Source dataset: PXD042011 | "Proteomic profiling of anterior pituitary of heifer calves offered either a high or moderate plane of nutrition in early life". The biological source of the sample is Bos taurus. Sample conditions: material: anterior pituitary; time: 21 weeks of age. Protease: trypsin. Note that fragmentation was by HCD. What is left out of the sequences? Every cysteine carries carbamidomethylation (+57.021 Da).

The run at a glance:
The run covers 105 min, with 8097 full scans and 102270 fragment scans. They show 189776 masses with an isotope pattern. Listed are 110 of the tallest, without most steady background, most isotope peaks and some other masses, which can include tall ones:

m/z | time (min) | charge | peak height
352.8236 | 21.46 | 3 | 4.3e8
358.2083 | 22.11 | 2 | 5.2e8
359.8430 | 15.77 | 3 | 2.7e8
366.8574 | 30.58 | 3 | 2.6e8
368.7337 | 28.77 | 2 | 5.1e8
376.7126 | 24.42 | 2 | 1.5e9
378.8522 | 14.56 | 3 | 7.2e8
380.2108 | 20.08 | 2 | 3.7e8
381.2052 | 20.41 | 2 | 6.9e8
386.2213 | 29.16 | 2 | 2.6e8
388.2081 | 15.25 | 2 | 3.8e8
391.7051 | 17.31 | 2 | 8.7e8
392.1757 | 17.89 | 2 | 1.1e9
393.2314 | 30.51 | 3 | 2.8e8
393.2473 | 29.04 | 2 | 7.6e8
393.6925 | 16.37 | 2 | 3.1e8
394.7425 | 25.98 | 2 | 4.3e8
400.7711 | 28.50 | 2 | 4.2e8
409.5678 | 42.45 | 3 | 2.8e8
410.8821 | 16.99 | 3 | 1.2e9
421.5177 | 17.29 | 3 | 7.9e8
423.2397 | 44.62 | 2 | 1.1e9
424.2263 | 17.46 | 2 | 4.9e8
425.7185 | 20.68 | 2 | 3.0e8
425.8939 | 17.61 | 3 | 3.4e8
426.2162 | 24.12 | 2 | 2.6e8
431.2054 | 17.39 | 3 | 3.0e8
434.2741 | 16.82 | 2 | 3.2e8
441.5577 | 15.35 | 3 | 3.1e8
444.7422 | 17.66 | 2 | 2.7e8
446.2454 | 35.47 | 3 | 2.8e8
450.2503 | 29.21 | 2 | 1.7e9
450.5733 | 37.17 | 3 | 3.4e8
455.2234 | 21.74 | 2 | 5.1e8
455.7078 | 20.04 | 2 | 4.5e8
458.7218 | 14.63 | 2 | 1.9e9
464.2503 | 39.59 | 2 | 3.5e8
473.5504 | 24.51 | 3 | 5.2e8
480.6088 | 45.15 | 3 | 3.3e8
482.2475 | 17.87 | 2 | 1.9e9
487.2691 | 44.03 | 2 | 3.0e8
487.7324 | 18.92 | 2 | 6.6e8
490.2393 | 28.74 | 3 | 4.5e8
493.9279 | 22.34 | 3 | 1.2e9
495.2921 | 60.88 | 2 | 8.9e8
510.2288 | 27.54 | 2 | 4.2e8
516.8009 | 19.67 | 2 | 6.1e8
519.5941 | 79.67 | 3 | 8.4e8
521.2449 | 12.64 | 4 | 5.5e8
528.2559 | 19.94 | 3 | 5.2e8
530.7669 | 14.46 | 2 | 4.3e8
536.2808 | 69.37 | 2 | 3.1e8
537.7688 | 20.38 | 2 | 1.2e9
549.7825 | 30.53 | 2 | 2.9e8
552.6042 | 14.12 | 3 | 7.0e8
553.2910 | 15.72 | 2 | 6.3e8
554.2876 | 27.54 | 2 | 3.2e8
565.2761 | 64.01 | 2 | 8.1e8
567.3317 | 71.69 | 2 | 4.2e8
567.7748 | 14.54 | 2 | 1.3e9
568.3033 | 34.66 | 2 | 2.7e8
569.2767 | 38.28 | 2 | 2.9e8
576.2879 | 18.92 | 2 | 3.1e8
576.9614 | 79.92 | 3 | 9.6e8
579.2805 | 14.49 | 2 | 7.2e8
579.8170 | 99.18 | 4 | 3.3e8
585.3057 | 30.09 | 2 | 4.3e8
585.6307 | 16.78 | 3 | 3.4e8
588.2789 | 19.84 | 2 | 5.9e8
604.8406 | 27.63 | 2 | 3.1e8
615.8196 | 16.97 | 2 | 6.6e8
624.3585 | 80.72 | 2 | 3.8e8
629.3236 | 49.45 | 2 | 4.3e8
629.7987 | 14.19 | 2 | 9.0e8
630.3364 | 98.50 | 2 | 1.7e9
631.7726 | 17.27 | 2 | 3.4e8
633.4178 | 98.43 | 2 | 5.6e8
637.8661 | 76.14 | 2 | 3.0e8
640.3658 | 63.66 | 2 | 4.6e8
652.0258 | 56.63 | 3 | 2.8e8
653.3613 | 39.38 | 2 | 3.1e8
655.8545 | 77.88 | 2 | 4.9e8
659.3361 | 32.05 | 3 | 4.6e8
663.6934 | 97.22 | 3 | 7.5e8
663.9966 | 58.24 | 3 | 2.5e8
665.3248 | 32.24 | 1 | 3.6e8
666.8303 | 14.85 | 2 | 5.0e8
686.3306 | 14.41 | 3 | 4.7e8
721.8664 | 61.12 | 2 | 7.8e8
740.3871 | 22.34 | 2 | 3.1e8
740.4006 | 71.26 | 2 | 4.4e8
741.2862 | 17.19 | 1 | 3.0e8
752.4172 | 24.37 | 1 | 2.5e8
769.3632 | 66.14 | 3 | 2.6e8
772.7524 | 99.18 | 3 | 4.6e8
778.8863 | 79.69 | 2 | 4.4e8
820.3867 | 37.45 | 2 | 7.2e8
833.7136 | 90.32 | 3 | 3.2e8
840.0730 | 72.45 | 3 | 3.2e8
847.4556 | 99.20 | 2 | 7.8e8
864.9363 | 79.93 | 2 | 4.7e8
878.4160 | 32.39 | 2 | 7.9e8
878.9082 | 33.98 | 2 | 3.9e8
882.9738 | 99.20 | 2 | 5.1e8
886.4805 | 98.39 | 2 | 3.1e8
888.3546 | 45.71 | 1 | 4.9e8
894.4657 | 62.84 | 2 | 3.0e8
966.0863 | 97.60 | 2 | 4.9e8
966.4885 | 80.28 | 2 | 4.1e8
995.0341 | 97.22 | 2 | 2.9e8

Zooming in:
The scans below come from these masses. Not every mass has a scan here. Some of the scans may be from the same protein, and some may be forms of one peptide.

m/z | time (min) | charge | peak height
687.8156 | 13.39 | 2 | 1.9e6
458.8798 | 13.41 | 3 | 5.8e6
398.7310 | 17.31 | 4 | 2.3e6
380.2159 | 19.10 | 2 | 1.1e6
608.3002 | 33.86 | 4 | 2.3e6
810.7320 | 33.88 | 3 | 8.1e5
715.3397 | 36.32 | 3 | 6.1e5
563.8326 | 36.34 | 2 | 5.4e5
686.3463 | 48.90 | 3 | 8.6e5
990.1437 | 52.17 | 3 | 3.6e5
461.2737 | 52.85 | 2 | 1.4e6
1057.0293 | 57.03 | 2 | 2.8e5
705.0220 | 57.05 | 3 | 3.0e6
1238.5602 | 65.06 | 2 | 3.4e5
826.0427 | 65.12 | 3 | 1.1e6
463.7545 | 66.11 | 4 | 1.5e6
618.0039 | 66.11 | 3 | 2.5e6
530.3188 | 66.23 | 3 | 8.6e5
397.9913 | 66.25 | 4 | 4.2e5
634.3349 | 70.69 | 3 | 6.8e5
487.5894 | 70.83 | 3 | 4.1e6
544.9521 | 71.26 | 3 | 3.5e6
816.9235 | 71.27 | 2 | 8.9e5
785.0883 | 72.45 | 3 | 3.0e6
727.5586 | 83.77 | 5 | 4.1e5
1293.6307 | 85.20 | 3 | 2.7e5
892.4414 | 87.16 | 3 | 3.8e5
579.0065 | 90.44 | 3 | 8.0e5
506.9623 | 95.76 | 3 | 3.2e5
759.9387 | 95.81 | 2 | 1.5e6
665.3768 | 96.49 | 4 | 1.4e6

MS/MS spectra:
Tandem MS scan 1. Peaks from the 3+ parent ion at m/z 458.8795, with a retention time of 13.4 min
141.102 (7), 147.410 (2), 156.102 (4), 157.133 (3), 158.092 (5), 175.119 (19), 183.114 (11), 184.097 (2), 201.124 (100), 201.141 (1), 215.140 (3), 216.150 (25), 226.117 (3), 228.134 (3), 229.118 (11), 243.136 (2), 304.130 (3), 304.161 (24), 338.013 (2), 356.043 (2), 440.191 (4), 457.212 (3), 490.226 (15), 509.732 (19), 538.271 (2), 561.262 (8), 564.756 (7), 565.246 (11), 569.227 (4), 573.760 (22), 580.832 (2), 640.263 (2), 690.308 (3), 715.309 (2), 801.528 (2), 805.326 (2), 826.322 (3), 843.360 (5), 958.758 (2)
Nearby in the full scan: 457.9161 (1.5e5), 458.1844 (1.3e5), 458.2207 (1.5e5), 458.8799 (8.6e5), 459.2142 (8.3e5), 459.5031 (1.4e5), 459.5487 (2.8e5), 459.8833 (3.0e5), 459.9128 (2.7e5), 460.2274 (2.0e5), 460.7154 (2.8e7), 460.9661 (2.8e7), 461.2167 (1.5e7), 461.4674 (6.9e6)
Proposed peptide: DLQGRDEAGEER
Confidence: 0.99
Fragment ions: y1 175.119, y2 304.161, y4 490.226, y5 561.262, y6 690.308, y7 805.326, y9^2 509.732, y10^2 573.760, b2 229.118, y1-17 158.092, y10-18^2 564.756, y10-17^2 565.246, a2 201.124, int. QGRD 457.212

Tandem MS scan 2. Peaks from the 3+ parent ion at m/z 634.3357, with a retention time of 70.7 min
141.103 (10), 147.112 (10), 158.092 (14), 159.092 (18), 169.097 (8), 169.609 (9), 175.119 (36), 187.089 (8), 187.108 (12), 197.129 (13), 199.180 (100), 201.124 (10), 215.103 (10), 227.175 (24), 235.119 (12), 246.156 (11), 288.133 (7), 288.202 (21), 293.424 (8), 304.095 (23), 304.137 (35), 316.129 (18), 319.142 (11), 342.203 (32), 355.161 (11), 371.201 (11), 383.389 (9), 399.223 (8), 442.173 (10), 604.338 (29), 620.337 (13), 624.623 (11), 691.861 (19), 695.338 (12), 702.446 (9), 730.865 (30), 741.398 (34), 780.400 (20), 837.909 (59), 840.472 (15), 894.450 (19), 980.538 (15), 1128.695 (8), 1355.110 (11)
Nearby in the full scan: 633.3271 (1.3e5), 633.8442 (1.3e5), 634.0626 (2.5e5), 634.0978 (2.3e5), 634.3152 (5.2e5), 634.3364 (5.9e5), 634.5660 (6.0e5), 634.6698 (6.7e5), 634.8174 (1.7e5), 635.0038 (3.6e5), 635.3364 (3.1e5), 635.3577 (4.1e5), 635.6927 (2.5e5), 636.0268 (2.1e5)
Proposed peptide: ILDVASLEVLNECNRR
Confidence: 0.90
Fragment ions: y1 175.119, y11^2 695.338, y12^2 730.865, y13^2 780.400, y14^2 837.909, y15^2 894.450, b2 227.175, b3 342.203, y1-17 158.092, a2 199.180, int. DV-28 187.108, int. SL 201.124, int. DV 215.103, int. LDVA 399.223

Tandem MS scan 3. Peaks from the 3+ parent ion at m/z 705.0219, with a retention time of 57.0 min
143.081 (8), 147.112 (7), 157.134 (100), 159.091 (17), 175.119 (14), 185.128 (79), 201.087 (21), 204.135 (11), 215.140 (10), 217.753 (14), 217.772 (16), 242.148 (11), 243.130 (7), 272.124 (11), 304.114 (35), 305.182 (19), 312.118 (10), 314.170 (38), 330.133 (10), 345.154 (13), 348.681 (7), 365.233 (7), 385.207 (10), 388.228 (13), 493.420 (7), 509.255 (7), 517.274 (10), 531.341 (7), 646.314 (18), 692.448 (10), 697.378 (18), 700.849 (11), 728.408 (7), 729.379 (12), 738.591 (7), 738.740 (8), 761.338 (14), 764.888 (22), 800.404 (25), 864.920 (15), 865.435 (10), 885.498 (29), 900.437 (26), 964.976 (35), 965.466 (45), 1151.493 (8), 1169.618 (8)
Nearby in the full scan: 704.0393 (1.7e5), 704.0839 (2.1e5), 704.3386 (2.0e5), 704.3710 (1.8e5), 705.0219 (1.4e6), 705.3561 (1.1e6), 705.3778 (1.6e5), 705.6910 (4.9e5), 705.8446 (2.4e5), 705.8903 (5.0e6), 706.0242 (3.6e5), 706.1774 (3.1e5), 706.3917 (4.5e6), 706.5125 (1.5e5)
Proposed peptide: ALEAEAAGLREQLDEEAAAR
Confidence: 0.99
Fragment ions: y1 175.119, y4 388.228, y5 517.274, y6 646.314, y7 761.338, y12^2 700.849, y13^2 729.379, y14^2 764.888, y15^2 800.404, y16^2 864.920, y17^2 900.437, y18^2 964.976, b2 185.128, b3 314.170, b4 385.207, a2 157.134, int. AA 143.081, int. EA 201.087, int. QL 242.148, int. AEA 272.124

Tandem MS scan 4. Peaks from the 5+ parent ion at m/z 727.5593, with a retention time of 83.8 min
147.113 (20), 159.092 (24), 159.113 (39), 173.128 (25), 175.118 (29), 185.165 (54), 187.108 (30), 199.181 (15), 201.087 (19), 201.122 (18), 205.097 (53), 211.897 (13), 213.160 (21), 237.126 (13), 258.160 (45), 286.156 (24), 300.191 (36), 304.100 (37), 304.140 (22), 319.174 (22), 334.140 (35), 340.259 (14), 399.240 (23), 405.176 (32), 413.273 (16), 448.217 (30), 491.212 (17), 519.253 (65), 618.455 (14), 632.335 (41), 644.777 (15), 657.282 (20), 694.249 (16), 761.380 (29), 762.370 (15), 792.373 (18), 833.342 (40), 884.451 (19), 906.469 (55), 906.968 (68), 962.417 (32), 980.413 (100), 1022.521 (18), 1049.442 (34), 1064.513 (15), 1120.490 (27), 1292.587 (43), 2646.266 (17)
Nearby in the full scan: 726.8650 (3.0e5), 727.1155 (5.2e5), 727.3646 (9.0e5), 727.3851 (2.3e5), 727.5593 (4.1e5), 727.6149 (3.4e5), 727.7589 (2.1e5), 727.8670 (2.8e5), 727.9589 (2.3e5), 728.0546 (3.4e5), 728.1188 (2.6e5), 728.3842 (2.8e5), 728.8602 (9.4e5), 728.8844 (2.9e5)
Proposed peptide: LVWVPSELHGFEAAALRHEGDEEAEVELAESGR selected as M+1
Confidence: 0.90
Fragment ions: y1 175.118, y3 319.174, y4 448.217, y5 519.253, y6 632.335, y7 761.380, b2 213.160, b3 399.240, a2 185.165, int. GFE 334.140, int. GFEA 405.176, W immonium 159.092

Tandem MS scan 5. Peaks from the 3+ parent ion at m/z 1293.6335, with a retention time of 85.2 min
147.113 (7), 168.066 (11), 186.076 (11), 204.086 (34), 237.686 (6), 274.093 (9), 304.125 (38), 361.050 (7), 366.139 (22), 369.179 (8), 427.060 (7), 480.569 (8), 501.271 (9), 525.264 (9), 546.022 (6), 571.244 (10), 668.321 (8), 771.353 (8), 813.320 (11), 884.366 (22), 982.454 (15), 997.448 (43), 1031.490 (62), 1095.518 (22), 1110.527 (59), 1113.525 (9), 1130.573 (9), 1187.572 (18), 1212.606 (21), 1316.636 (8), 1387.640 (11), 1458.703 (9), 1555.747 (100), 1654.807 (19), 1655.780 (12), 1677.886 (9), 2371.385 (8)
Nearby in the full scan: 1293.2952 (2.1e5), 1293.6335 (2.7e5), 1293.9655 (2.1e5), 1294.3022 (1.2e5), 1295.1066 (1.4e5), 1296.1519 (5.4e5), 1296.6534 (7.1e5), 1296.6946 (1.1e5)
Proposed peptide: AEEPEEGAAIIPGTEADVTAGTLVPAAEGVPVEEAETEK selected as M+2
Confidence: 0.90
Fragment ions: y1 147.113, y9 1031.490, y10 1130.573, y11 1187.572, y12 1316.636, y13 1387.640, y14 1458.703, y15 1555.747, y16 1654.807, b8 813.320, b9 884.366, b10 997.448, b11 1110.527, y10-17 1113.525, int. PAAE 369.179, int. PAAEGV 525.264

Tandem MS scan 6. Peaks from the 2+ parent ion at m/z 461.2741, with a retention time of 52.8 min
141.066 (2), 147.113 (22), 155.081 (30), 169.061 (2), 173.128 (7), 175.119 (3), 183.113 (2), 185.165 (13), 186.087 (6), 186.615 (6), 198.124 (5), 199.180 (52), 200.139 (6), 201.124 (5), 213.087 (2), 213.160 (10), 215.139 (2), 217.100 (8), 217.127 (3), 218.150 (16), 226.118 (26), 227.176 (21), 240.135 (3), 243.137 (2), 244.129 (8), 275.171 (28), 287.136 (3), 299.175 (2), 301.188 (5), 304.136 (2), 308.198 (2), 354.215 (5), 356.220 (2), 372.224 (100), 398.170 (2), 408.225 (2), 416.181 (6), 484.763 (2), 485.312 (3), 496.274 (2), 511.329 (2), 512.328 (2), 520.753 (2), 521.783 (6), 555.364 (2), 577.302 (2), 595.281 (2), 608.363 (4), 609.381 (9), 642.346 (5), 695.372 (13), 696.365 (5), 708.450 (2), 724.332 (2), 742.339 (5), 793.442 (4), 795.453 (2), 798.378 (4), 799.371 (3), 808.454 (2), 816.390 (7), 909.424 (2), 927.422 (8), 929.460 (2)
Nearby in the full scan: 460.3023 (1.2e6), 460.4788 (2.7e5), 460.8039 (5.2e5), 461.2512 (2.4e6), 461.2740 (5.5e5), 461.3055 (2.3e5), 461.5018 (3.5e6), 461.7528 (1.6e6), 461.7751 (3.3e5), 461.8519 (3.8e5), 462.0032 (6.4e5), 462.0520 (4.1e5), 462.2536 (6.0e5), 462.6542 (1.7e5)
Proposed peptide: LLSSLGGFK
Confidence: 0.50
Fragment ions: y1 147.113, y4 408.225, y7 695.372, y8 808.454, b2 227.176, a2 199.180

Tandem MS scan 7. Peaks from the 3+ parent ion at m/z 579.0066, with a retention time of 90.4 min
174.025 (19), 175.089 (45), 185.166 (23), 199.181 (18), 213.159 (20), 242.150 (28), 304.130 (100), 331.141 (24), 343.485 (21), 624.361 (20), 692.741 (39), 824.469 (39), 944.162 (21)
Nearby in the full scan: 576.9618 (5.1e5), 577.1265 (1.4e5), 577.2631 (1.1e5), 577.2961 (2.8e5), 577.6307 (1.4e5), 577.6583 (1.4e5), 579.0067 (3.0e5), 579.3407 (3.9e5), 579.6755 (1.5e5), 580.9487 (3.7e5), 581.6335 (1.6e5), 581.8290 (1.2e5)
Proposed peptide: MAQILQILTVHAQLR
Confidence: 0.60
Fragment ions: y5 624.361, y7 824.469, b3 331.141, a2 175.089

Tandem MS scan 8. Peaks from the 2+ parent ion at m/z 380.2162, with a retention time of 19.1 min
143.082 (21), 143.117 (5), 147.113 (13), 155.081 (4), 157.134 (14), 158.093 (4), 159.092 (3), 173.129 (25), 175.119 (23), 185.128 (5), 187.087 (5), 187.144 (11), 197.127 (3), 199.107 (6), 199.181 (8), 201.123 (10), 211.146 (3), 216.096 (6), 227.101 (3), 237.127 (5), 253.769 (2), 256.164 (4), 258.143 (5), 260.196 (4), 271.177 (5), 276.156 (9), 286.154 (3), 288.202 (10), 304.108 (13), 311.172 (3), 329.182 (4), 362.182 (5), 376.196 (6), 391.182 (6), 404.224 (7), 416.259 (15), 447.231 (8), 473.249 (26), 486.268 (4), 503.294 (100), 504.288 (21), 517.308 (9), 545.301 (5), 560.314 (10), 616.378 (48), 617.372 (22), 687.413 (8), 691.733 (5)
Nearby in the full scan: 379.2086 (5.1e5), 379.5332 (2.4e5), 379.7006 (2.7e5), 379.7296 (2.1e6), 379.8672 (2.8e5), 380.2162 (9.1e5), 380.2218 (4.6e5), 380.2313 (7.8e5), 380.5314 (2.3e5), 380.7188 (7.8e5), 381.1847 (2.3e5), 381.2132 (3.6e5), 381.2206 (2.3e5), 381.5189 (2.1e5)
Proposed peptide: AAILDEK
Confidence: 0.90
Fragment ions: y1 147.113, y2 276.156, y3 391.182, b2 143.082, b3 256.164, y2-18 258.143

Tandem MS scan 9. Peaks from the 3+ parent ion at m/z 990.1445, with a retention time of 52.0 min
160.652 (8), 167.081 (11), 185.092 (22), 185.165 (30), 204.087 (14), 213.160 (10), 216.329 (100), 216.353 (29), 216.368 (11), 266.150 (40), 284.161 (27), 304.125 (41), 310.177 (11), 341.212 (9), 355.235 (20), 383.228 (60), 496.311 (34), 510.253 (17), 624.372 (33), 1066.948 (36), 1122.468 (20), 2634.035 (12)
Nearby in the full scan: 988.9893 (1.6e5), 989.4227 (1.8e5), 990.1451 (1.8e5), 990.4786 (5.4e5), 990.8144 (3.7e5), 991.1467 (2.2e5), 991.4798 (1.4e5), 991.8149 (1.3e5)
Proposed peptide: VIPSVVIQPASNNEGEGEHEGTVDAEYK
Confidence: 0.60
Fragment ions: y2 310.177, y4 510.253, y20^2 1066.948, b2 213.160, b5 496.311, y21-17^2 1122.468, a2 185.165, int. PSV-18 266.150, int. PSV 284.161, int. PSVV 383.228, int. PSVVIQ 624.372

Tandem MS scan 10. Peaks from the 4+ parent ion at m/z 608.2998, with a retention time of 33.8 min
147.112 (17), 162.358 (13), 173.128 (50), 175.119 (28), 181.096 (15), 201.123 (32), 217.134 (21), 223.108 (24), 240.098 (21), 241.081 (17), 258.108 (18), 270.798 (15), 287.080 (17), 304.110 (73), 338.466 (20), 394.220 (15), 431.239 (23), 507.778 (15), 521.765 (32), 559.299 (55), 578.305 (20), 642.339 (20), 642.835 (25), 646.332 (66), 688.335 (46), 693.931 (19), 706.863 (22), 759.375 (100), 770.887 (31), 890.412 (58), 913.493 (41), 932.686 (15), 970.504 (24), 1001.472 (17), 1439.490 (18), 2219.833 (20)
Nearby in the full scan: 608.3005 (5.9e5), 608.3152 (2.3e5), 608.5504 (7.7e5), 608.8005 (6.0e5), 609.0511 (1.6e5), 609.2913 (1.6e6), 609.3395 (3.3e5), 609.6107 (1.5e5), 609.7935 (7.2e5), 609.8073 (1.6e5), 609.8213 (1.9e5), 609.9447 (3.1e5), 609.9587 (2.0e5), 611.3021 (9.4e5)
Proposed peptide: RRLDVEGSELQEQMAEQQQR
Confidence: 0.99
Fragment ions: y1 175.119, y3 431.239, y4 559.299, y5 688.335, y6 759.375, y7 890.412, b8 913.493, b9^2 521.765, b10^2 578.305, b11^2 642.339, b12^2 706.863, b13^2 770.887, int. QE-18 240.098, int. QE 258.108, b11^2 iso1 642.835

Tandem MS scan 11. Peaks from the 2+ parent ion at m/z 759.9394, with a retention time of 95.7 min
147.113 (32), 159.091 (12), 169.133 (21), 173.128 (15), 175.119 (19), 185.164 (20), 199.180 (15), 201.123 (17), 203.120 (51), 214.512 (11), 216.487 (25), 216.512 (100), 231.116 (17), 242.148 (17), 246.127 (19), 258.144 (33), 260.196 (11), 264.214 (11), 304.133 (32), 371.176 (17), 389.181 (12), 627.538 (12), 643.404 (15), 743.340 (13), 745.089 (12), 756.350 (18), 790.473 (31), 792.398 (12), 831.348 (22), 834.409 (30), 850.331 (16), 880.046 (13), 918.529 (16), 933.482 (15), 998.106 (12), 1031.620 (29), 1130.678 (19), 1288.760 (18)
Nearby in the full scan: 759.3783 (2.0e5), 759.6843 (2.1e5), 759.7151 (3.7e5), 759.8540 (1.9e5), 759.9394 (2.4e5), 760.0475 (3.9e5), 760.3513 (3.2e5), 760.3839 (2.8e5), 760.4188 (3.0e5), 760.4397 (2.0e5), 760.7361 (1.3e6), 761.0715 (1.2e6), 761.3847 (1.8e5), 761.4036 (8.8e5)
Proposed peptide: MVSAVLQFGNIVLK
Confidence: 0.99
Fragment ions: y1 147.113, y2 260.196, y6 643.404, y7 790.473, y8 918.529, y9 1031.620, y10 1130.678, y12 1288.760, b2 231.116, b4 389.181, b9 933.482, b4-18 371.176, a2 203.120, int. VSA 258.144

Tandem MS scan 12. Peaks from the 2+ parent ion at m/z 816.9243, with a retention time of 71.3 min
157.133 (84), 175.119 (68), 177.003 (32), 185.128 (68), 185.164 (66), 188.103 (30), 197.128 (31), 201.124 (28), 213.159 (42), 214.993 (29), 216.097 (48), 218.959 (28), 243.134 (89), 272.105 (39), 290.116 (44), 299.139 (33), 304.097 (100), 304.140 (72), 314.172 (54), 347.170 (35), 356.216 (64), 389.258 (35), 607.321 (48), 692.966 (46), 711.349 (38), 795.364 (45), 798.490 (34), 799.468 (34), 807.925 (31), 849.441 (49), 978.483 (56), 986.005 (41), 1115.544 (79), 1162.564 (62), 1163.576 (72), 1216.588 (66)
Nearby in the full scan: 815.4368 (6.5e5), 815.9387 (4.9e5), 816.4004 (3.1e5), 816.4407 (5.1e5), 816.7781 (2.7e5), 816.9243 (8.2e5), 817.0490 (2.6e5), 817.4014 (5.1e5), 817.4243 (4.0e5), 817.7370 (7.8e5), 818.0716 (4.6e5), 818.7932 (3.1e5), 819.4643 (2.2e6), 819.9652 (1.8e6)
Proposed peptide: VLGFTHEEITSMLR
Confidence: 0.99
Fragment ions: y1 175.119, y5 607.321, y7 849.441, y8 978.483, y9 1115.544, y10 1216.588, b2 213.159, a2 185.164, precursor-18^2 807.925

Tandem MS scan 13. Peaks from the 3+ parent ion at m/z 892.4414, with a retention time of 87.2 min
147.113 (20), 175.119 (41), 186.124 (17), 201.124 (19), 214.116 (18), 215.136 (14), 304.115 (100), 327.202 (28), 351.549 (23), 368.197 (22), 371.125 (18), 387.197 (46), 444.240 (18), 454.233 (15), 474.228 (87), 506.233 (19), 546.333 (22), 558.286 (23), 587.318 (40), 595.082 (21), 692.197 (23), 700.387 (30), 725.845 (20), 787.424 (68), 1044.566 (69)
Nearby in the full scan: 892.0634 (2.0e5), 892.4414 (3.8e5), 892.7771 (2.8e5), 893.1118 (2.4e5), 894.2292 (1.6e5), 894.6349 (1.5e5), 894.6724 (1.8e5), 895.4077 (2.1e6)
Proposed peptide: ITTQNPLNQSSMNAMGSLSILSPDR
Confidence: 0.90
Fragment ions: y1 175.119, y3 387.197, y4 474.228, y5 587.318, y6 700.387, y7 787.424, y10 1044.566, b2 215.136, b4 444.240, b5 558.286, int. SL 201.124

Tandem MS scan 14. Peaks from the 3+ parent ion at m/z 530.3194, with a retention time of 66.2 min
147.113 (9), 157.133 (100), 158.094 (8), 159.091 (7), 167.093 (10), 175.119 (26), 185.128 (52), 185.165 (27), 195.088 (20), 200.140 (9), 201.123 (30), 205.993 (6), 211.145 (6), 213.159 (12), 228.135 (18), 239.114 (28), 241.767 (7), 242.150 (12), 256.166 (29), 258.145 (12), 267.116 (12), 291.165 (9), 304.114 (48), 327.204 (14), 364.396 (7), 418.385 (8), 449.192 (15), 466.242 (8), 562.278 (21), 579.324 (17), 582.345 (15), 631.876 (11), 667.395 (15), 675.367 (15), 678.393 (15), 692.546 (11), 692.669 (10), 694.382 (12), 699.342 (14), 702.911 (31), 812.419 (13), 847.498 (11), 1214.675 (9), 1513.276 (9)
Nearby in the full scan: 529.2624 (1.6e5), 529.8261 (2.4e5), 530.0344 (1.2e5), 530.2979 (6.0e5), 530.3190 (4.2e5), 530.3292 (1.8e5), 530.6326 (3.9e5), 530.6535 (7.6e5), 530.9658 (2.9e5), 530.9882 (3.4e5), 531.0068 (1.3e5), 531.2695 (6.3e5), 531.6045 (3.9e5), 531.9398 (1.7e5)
Proposed peptide: ALAAVLLSRPWHVR
Confidence: 0.90
Fragment ions: y1 175.119, y5 694.382, y9^2 582.345, y10^2 631.876, y11^2 667.395, y12^2 702.911, b2 185.128, b3 256.166, b4 327.204, y1-17 158.094, a2 157.133, int. VL-28 185.165, int. LS 201.123, int. VL 213.159, int. AAV 242.150, W immonium 159.091

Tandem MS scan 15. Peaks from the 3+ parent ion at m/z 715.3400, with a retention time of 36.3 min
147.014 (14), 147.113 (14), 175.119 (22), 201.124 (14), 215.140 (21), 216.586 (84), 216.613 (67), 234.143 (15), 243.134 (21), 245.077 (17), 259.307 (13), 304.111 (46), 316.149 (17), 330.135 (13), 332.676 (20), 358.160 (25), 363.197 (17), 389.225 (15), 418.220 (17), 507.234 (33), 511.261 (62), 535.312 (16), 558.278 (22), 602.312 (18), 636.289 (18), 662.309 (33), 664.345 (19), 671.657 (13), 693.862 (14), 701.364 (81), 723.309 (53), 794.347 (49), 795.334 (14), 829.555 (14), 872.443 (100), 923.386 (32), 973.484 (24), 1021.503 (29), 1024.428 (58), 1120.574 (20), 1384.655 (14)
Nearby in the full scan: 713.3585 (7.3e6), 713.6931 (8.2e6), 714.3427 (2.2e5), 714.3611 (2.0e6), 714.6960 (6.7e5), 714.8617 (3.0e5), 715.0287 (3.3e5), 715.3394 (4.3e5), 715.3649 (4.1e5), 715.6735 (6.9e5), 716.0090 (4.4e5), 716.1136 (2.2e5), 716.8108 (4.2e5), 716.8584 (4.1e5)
Proposed peptide: RLQHELEDVTEASESMNR
Confidence: 0.99
Fragment ions: y1 175.119, y4 507.234, y5 636.289, y6 723.309, y7 794.347, y8 923.386, y9 1024.428, b4 535.312, b5 664.345, b5^2 332.676, b6^2 389.225, b8 1021.503, b8^2 511.261, b9 1120.574, b10-18^2 602.312, int. DVT 316.149, int. LED 358.160

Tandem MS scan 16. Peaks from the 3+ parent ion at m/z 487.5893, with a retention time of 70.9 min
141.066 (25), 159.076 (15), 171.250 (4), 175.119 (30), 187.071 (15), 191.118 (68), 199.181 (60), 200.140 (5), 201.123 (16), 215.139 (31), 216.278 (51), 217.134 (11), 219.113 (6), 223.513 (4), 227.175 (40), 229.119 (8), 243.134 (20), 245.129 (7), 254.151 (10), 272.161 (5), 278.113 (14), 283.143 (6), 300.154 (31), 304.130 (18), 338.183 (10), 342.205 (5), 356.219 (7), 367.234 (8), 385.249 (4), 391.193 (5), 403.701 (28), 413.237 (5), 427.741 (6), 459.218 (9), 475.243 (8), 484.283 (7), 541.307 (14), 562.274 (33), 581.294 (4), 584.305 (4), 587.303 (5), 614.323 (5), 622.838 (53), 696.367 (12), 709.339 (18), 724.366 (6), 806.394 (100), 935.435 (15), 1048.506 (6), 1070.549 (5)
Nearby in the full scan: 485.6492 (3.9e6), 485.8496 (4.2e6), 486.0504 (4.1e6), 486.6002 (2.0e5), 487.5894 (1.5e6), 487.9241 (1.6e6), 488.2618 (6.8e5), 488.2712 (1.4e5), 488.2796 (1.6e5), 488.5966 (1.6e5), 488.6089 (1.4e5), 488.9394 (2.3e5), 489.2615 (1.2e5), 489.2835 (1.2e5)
Proposed peptide: ADLLLEPFSHYR
Confidence: 0.99
Fragment ions: y1 175.119, y2 338.183, y3 475.243, y4 562.274, y5 709.339, y6 806.394, y6^2 403.701, y7 935.435, y8 1048.506, b2 187.071, b3 300.154, b4 413.237, y7-18^2 459.218, a2 159.076, a3 272.161, int. LLE 356.219

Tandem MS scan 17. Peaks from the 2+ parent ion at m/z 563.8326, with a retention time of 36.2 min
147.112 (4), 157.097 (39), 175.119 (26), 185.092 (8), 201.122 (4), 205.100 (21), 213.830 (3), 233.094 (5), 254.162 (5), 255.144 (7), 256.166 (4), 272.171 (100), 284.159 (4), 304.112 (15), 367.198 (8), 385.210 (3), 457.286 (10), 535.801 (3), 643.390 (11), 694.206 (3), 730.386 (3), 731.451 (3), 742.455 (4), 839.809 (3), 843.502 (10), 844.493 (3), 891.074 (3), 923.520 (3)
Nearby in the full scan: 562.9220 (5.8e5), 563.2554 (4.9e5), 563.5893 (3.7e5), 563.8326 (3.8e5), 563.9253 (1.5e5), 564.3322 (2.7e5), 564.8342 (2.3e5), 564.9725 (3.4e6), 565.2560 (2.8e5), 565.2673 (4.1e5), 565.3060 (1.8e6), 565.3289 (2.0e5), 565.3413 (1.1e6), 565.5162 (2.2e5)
Proposed peptide: (+42.01)-AAVTVSVPGRK
Confidence: 0.99
Fragment ions: y1 147.112, y4 457.286, y6 643.390, y7 742.455, y8 843.502, b2 185.092, b3 284.159, b4 385.210, b4-18 367.198, a2 157.097, a3 256.166

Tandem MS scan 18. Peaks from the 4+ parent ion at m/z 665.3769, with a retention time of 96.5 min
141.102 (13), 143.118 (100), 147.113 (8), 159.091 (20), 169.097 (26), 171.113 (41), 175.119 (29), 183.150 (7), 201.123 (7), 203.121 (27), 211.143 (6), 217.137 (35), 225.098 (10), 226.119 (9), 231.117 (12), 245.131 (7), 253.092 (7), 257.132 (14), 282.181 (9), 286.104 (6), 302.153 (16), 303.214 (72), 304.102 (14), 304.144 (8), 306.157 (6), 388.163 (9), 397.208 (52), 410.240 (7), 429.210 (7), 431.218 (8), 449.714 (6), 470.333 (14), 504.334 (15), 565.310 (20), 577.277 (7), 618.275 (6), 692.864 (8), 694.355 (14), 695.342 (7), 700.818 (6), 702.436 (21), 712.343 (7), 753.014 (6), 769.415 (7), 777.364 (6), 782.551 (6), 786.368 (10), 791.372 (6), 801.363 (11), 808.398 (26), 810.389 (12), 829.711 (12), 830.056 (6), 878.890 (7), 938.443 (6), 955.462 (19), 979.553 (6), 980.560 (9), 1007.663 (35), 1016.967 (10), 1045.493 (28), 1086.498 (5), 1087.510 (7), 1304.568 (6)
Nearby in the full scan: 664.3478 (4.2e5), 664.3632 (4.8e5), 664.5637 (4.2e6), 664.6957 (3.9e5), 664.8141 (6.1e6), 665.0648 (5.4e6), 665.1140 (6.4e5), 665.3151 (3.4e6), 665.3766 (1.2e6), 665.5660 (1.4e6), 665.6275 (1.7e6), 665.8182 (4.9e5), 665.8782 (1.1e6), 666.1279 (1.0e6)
Proposed peptide: MIWWANKDPLPALDPQAIKPILK
Confidence: 0.90
Fragment ions: y1 147.113, y4 470.333, y7 782.551, y9 1007.663, y9^2 504.334, y13^2 702.436, b2 245.131, b8 1045.493, a2 217.137, int. LPA 282.181, int. PALD 397.208, int. PQAI 410.240, int. ANKD 429.210, W immonium 159.091
Looks chimeric with: AVMVSHYIHDLSSEMFNEFDKR/4 at m/z 664.56, with b2 171.113, y1 175.119, b3 302.153, y2 303.214, y4 565.310, y5 694.355, y6 808.398, y7 955.462, y8 1086.498

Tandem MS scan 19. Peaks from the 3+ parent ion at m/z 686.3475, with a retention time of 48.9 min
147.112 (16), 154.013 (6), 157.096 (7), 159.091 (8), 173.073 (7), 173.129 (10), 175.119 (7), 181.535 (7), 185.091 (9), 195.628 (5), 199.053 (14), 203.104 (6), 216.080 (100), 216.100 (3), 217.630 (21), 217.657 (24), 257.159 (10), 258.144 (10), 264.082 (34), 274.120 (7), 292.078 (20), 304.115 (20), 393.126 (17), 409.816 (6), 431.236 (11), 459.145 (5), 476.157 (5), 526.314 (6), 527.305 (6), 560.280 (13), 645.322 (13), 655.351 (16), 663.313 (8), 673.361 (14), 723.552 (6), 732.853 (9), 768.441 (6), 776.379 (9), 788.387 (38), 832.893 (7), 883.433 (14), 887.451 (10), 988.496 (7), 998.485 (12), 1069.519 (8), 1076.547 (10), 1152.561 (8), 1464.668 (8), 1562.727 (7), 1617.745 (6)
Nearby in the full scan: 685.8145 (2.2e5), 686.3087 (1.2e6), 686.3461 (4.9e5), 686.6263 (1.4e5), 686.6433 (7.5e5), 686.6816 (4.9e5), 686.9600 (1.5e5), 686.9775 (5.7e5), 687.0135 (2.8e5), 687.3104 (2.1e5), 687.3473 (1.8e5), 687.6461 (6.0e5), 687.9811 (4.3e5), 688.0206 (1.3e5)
Proposed peptide: RLQQELDDATVDLEQQR
Confidence: 0.99
Fragment ions: y1 175.119, y3 431.236, y4 560.280, y5 673.361, y6 788.387, y7 887.451, y8 988.496, b4 526.314, b5 655.351, b6 768.441, b8 998.485, b9 1069.519, b10-18 1152.561

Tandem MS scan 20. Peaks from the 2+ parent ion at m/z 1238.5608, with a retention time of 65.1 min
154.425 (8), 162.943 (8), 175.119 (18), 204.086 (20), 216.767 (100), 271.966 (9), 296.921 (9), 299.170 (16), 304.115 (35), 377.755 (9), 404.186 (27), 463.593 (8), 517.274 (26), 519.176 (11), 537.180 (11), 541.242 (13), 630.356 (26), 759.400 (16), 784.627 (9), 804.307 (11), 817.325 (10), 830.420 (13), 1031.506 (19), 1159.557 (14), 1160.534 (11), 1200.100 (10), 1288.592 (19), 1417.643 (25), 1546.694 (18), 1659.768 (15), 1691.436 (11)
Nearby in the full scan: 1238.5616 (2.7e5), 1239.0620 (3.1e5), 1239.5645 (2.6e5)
Proposed peptide: LGQMEEELEEEQSNAELLNDR
Confidence: 0.99
Fragment ions: y1 175.119, y3 404.186, y4 517.274, y5 630.356, y6 759.400, y7 830.420, y9 1031.506, y10 1159.557, y11 1288.592, y12 1417.643, y13 1546.694, y14 1659.768, b3 299.170, b7 817.325, b5-18 541.242, int. MEEE 519.176

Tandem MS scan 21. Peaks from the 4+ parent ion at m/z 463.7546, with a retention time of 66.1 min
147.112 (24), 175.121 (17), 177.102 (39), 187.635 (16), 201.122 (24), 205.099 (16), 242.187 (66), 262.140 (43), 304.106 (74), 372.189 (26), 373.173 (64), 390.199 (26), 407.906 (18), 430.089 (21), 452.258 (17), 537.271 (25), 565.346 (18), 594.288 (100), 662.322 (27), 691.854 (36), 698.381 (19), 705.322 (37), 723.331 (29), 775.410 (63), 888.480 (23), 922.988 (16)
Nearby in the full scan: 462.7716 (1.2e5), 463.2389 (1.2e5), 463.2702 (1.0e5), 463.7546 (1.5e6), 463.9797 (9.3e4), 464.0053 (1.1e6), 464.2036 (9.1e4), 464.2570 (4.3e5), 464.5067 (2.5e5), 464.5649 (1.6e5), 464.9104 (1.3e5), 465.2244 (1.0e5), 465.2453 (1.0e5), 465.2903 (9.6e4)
Proposed peptide: LKPEGLHQLLEGFQDK
Confidence: 0.99
Fragment ions: y1 147.112, y2 262.140, y3 390.199, y4 537.271, y5 594.288, y6 723.331, b2 242.187, b8^2 452.258, b10^2 565.346, y3-18 372.189, y3-17 373.173, y6-18 705.322, int. GF-28 177.102, int. GF 205.099, int. PEGLHQ 662.322

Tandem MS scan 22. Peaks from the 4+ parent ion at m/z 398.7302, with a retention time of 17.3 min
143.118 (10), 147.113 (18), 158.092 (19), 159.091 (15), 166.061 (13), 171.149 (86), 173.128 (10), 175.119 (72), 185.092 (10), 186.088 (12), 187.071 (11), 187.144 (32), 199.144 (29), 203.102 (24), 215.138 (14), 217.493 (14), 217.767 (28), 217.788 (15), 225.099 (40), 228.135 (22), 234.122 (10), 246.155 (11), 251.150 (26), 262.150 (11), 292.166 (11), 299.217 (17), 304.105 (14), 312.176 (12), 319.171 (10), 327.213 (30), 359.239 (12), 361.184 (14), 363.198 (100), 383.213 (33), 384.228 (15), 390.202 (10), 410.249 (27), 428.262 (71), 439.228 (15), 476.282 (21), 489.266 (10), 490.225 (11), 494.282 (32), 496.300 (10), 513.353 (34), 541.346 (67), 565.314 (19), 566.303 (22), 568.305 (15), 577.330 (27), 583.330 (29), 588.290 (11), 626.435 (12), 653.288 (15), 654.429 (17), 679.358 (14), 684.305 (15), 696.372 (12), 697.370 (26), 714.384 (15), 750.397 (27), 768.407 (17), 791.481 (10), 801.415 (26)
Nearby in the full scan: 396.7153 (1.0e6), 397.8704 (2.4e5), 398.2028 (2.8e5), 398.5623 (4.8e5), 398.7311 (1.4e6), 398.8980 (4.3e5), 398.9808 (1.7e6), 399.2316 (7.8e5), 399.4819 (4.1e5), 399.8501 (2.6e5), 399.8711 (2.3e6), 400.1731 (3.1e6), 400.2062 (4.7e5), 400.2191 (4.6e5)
Proposed peptide: RAVTLLHSHTITSR
Confidence: 0.99
Fragment ions: y1 175.119, y2 262.150, y3 363.198, y4 476.282, y5 577.330, y6 714.384, y7 801.415, b3 327.213, b4 428.262, b5 541.346, b6 654.429, b7 791.481, y1-17 158.092, y6-18 696.372, b4-18 410.249, a3 299.217, a5 513.353, a6 626.435, int. SHTI 439.228

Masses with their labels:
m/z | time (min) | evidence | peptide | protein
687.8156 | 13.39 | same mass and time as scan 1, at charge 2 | DLQGRDEAGEER | MYH14
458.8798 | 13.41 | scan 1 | DLQGRDEAGEER | MYH14
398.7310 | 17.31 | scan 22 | RAVTLLHSHTITSR | GCN1
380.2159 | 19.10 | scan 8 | AAILDEK | MYH14
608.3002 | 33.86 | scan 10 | RRLDVEGSELQEQMAEQQQR | MYH14
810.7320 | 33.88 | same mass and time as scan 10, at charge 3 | RRLDVEGSELQEQMAEQQQR | MYH14
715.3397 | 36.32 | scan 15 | RLQHELEDVTEASESMNR | MYH14
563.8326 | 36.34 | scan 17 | (+42.01)-AAVTVSVPGRK | MYH14
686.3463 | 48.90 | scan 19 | RLQQELDDATVDLEQQR | MYH14
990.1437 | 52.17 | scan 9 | VIPSVVIQPASNNEGEGEHEGTVDAEYK (uncertain) | AMPH, if the peptide is right
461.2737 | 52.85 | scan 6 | LLSSLGGFK (only a guess) | GCN1, if the peptide is right
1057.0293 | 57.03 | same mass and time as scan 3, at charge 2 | ALEAEAAGLREQLDEEAAAR | MYH14
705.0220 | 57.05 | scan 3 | ALEAEAAGLREQLDEEAAAR | MYH14
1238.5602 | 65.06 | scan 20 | LGQMEEELEEEQSNAELLNDR | MYH14
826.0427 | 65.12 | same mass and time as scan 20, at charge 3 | LGQMEEELEEEQSNAELLNDR | MYH14
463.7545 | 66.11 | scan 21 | LKPEGLHQLLEGFQDK | ITPA
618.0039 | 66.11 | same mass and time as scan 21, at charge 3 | LKPEGLHQLLEGFQDK | ITPA
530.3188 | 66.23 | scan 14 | ALAAVLLSRPWHVR | GCN1
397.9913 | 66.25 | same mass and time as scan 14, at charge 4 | ALAAVLLSRPWHVR | GCN1
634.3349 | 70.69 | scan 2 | ILDVASLEVLNECNRR | GCN1
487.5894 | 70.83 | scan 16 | ADLLLEPFSHYR | MYH14
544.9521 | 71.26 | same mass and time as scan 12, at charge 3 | VLGFTHEEITSMLR | MYH14
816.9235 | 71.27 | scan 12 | VLGFTHEEITSMLR | MYH14
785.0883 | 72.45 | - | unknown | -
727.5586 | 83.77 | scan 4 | LVWVPSELHGFEAAALRHEGDEEAEVELAESGR selected as M+1 | MYH14
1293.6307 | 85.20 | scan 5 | AEEPEEGAAIIPGTEADVTAGTLVPAAEGVPVEEAETEK selected as M+2 | AMPH
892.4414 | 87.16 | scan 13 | ITTQNPLNQSSMNAMGSLSILSPDR | GCN1
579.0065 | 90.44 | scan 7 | MAQILQILTVHAQLR (uncertain) | GCN1, if the peptide is right
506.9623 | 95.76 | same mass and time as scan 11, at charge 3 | MVSAVLQFGNIVLK | MYH14
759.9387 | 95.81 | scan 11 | MVSAVLQFGNIVLK | MYH14
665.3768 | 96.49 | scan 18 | MIWWANKDPLPALDPQAIKPILK | GCN1

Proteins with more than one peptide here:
- Scans 1, 3, 4, 8, 10, 11, 12, 15, 16, 17, 19 and 20: 12 peptides of Myosin heavy chain 14 (MYH14, A0AAA9S4Q7). These scans cover residues 88-98, 142-174, 412-423, 449-476, 1170-1189, 1452-1471, 1536-1552, 1691-1702, 1837-1843, 1850-1870 and 2014-2031 of its 2093 residues.
- Scans 2, 13, 14, 18 and 22: 5 peptides of Stalled ribosome sensor GCN1 (GCN1, A0A3Q1N191). These scans cover residues 582-595, 727-751, 963-976, 2587-2609 and 2649-2664 of its 2685 residues. Scans 6 and 7 may belong here too.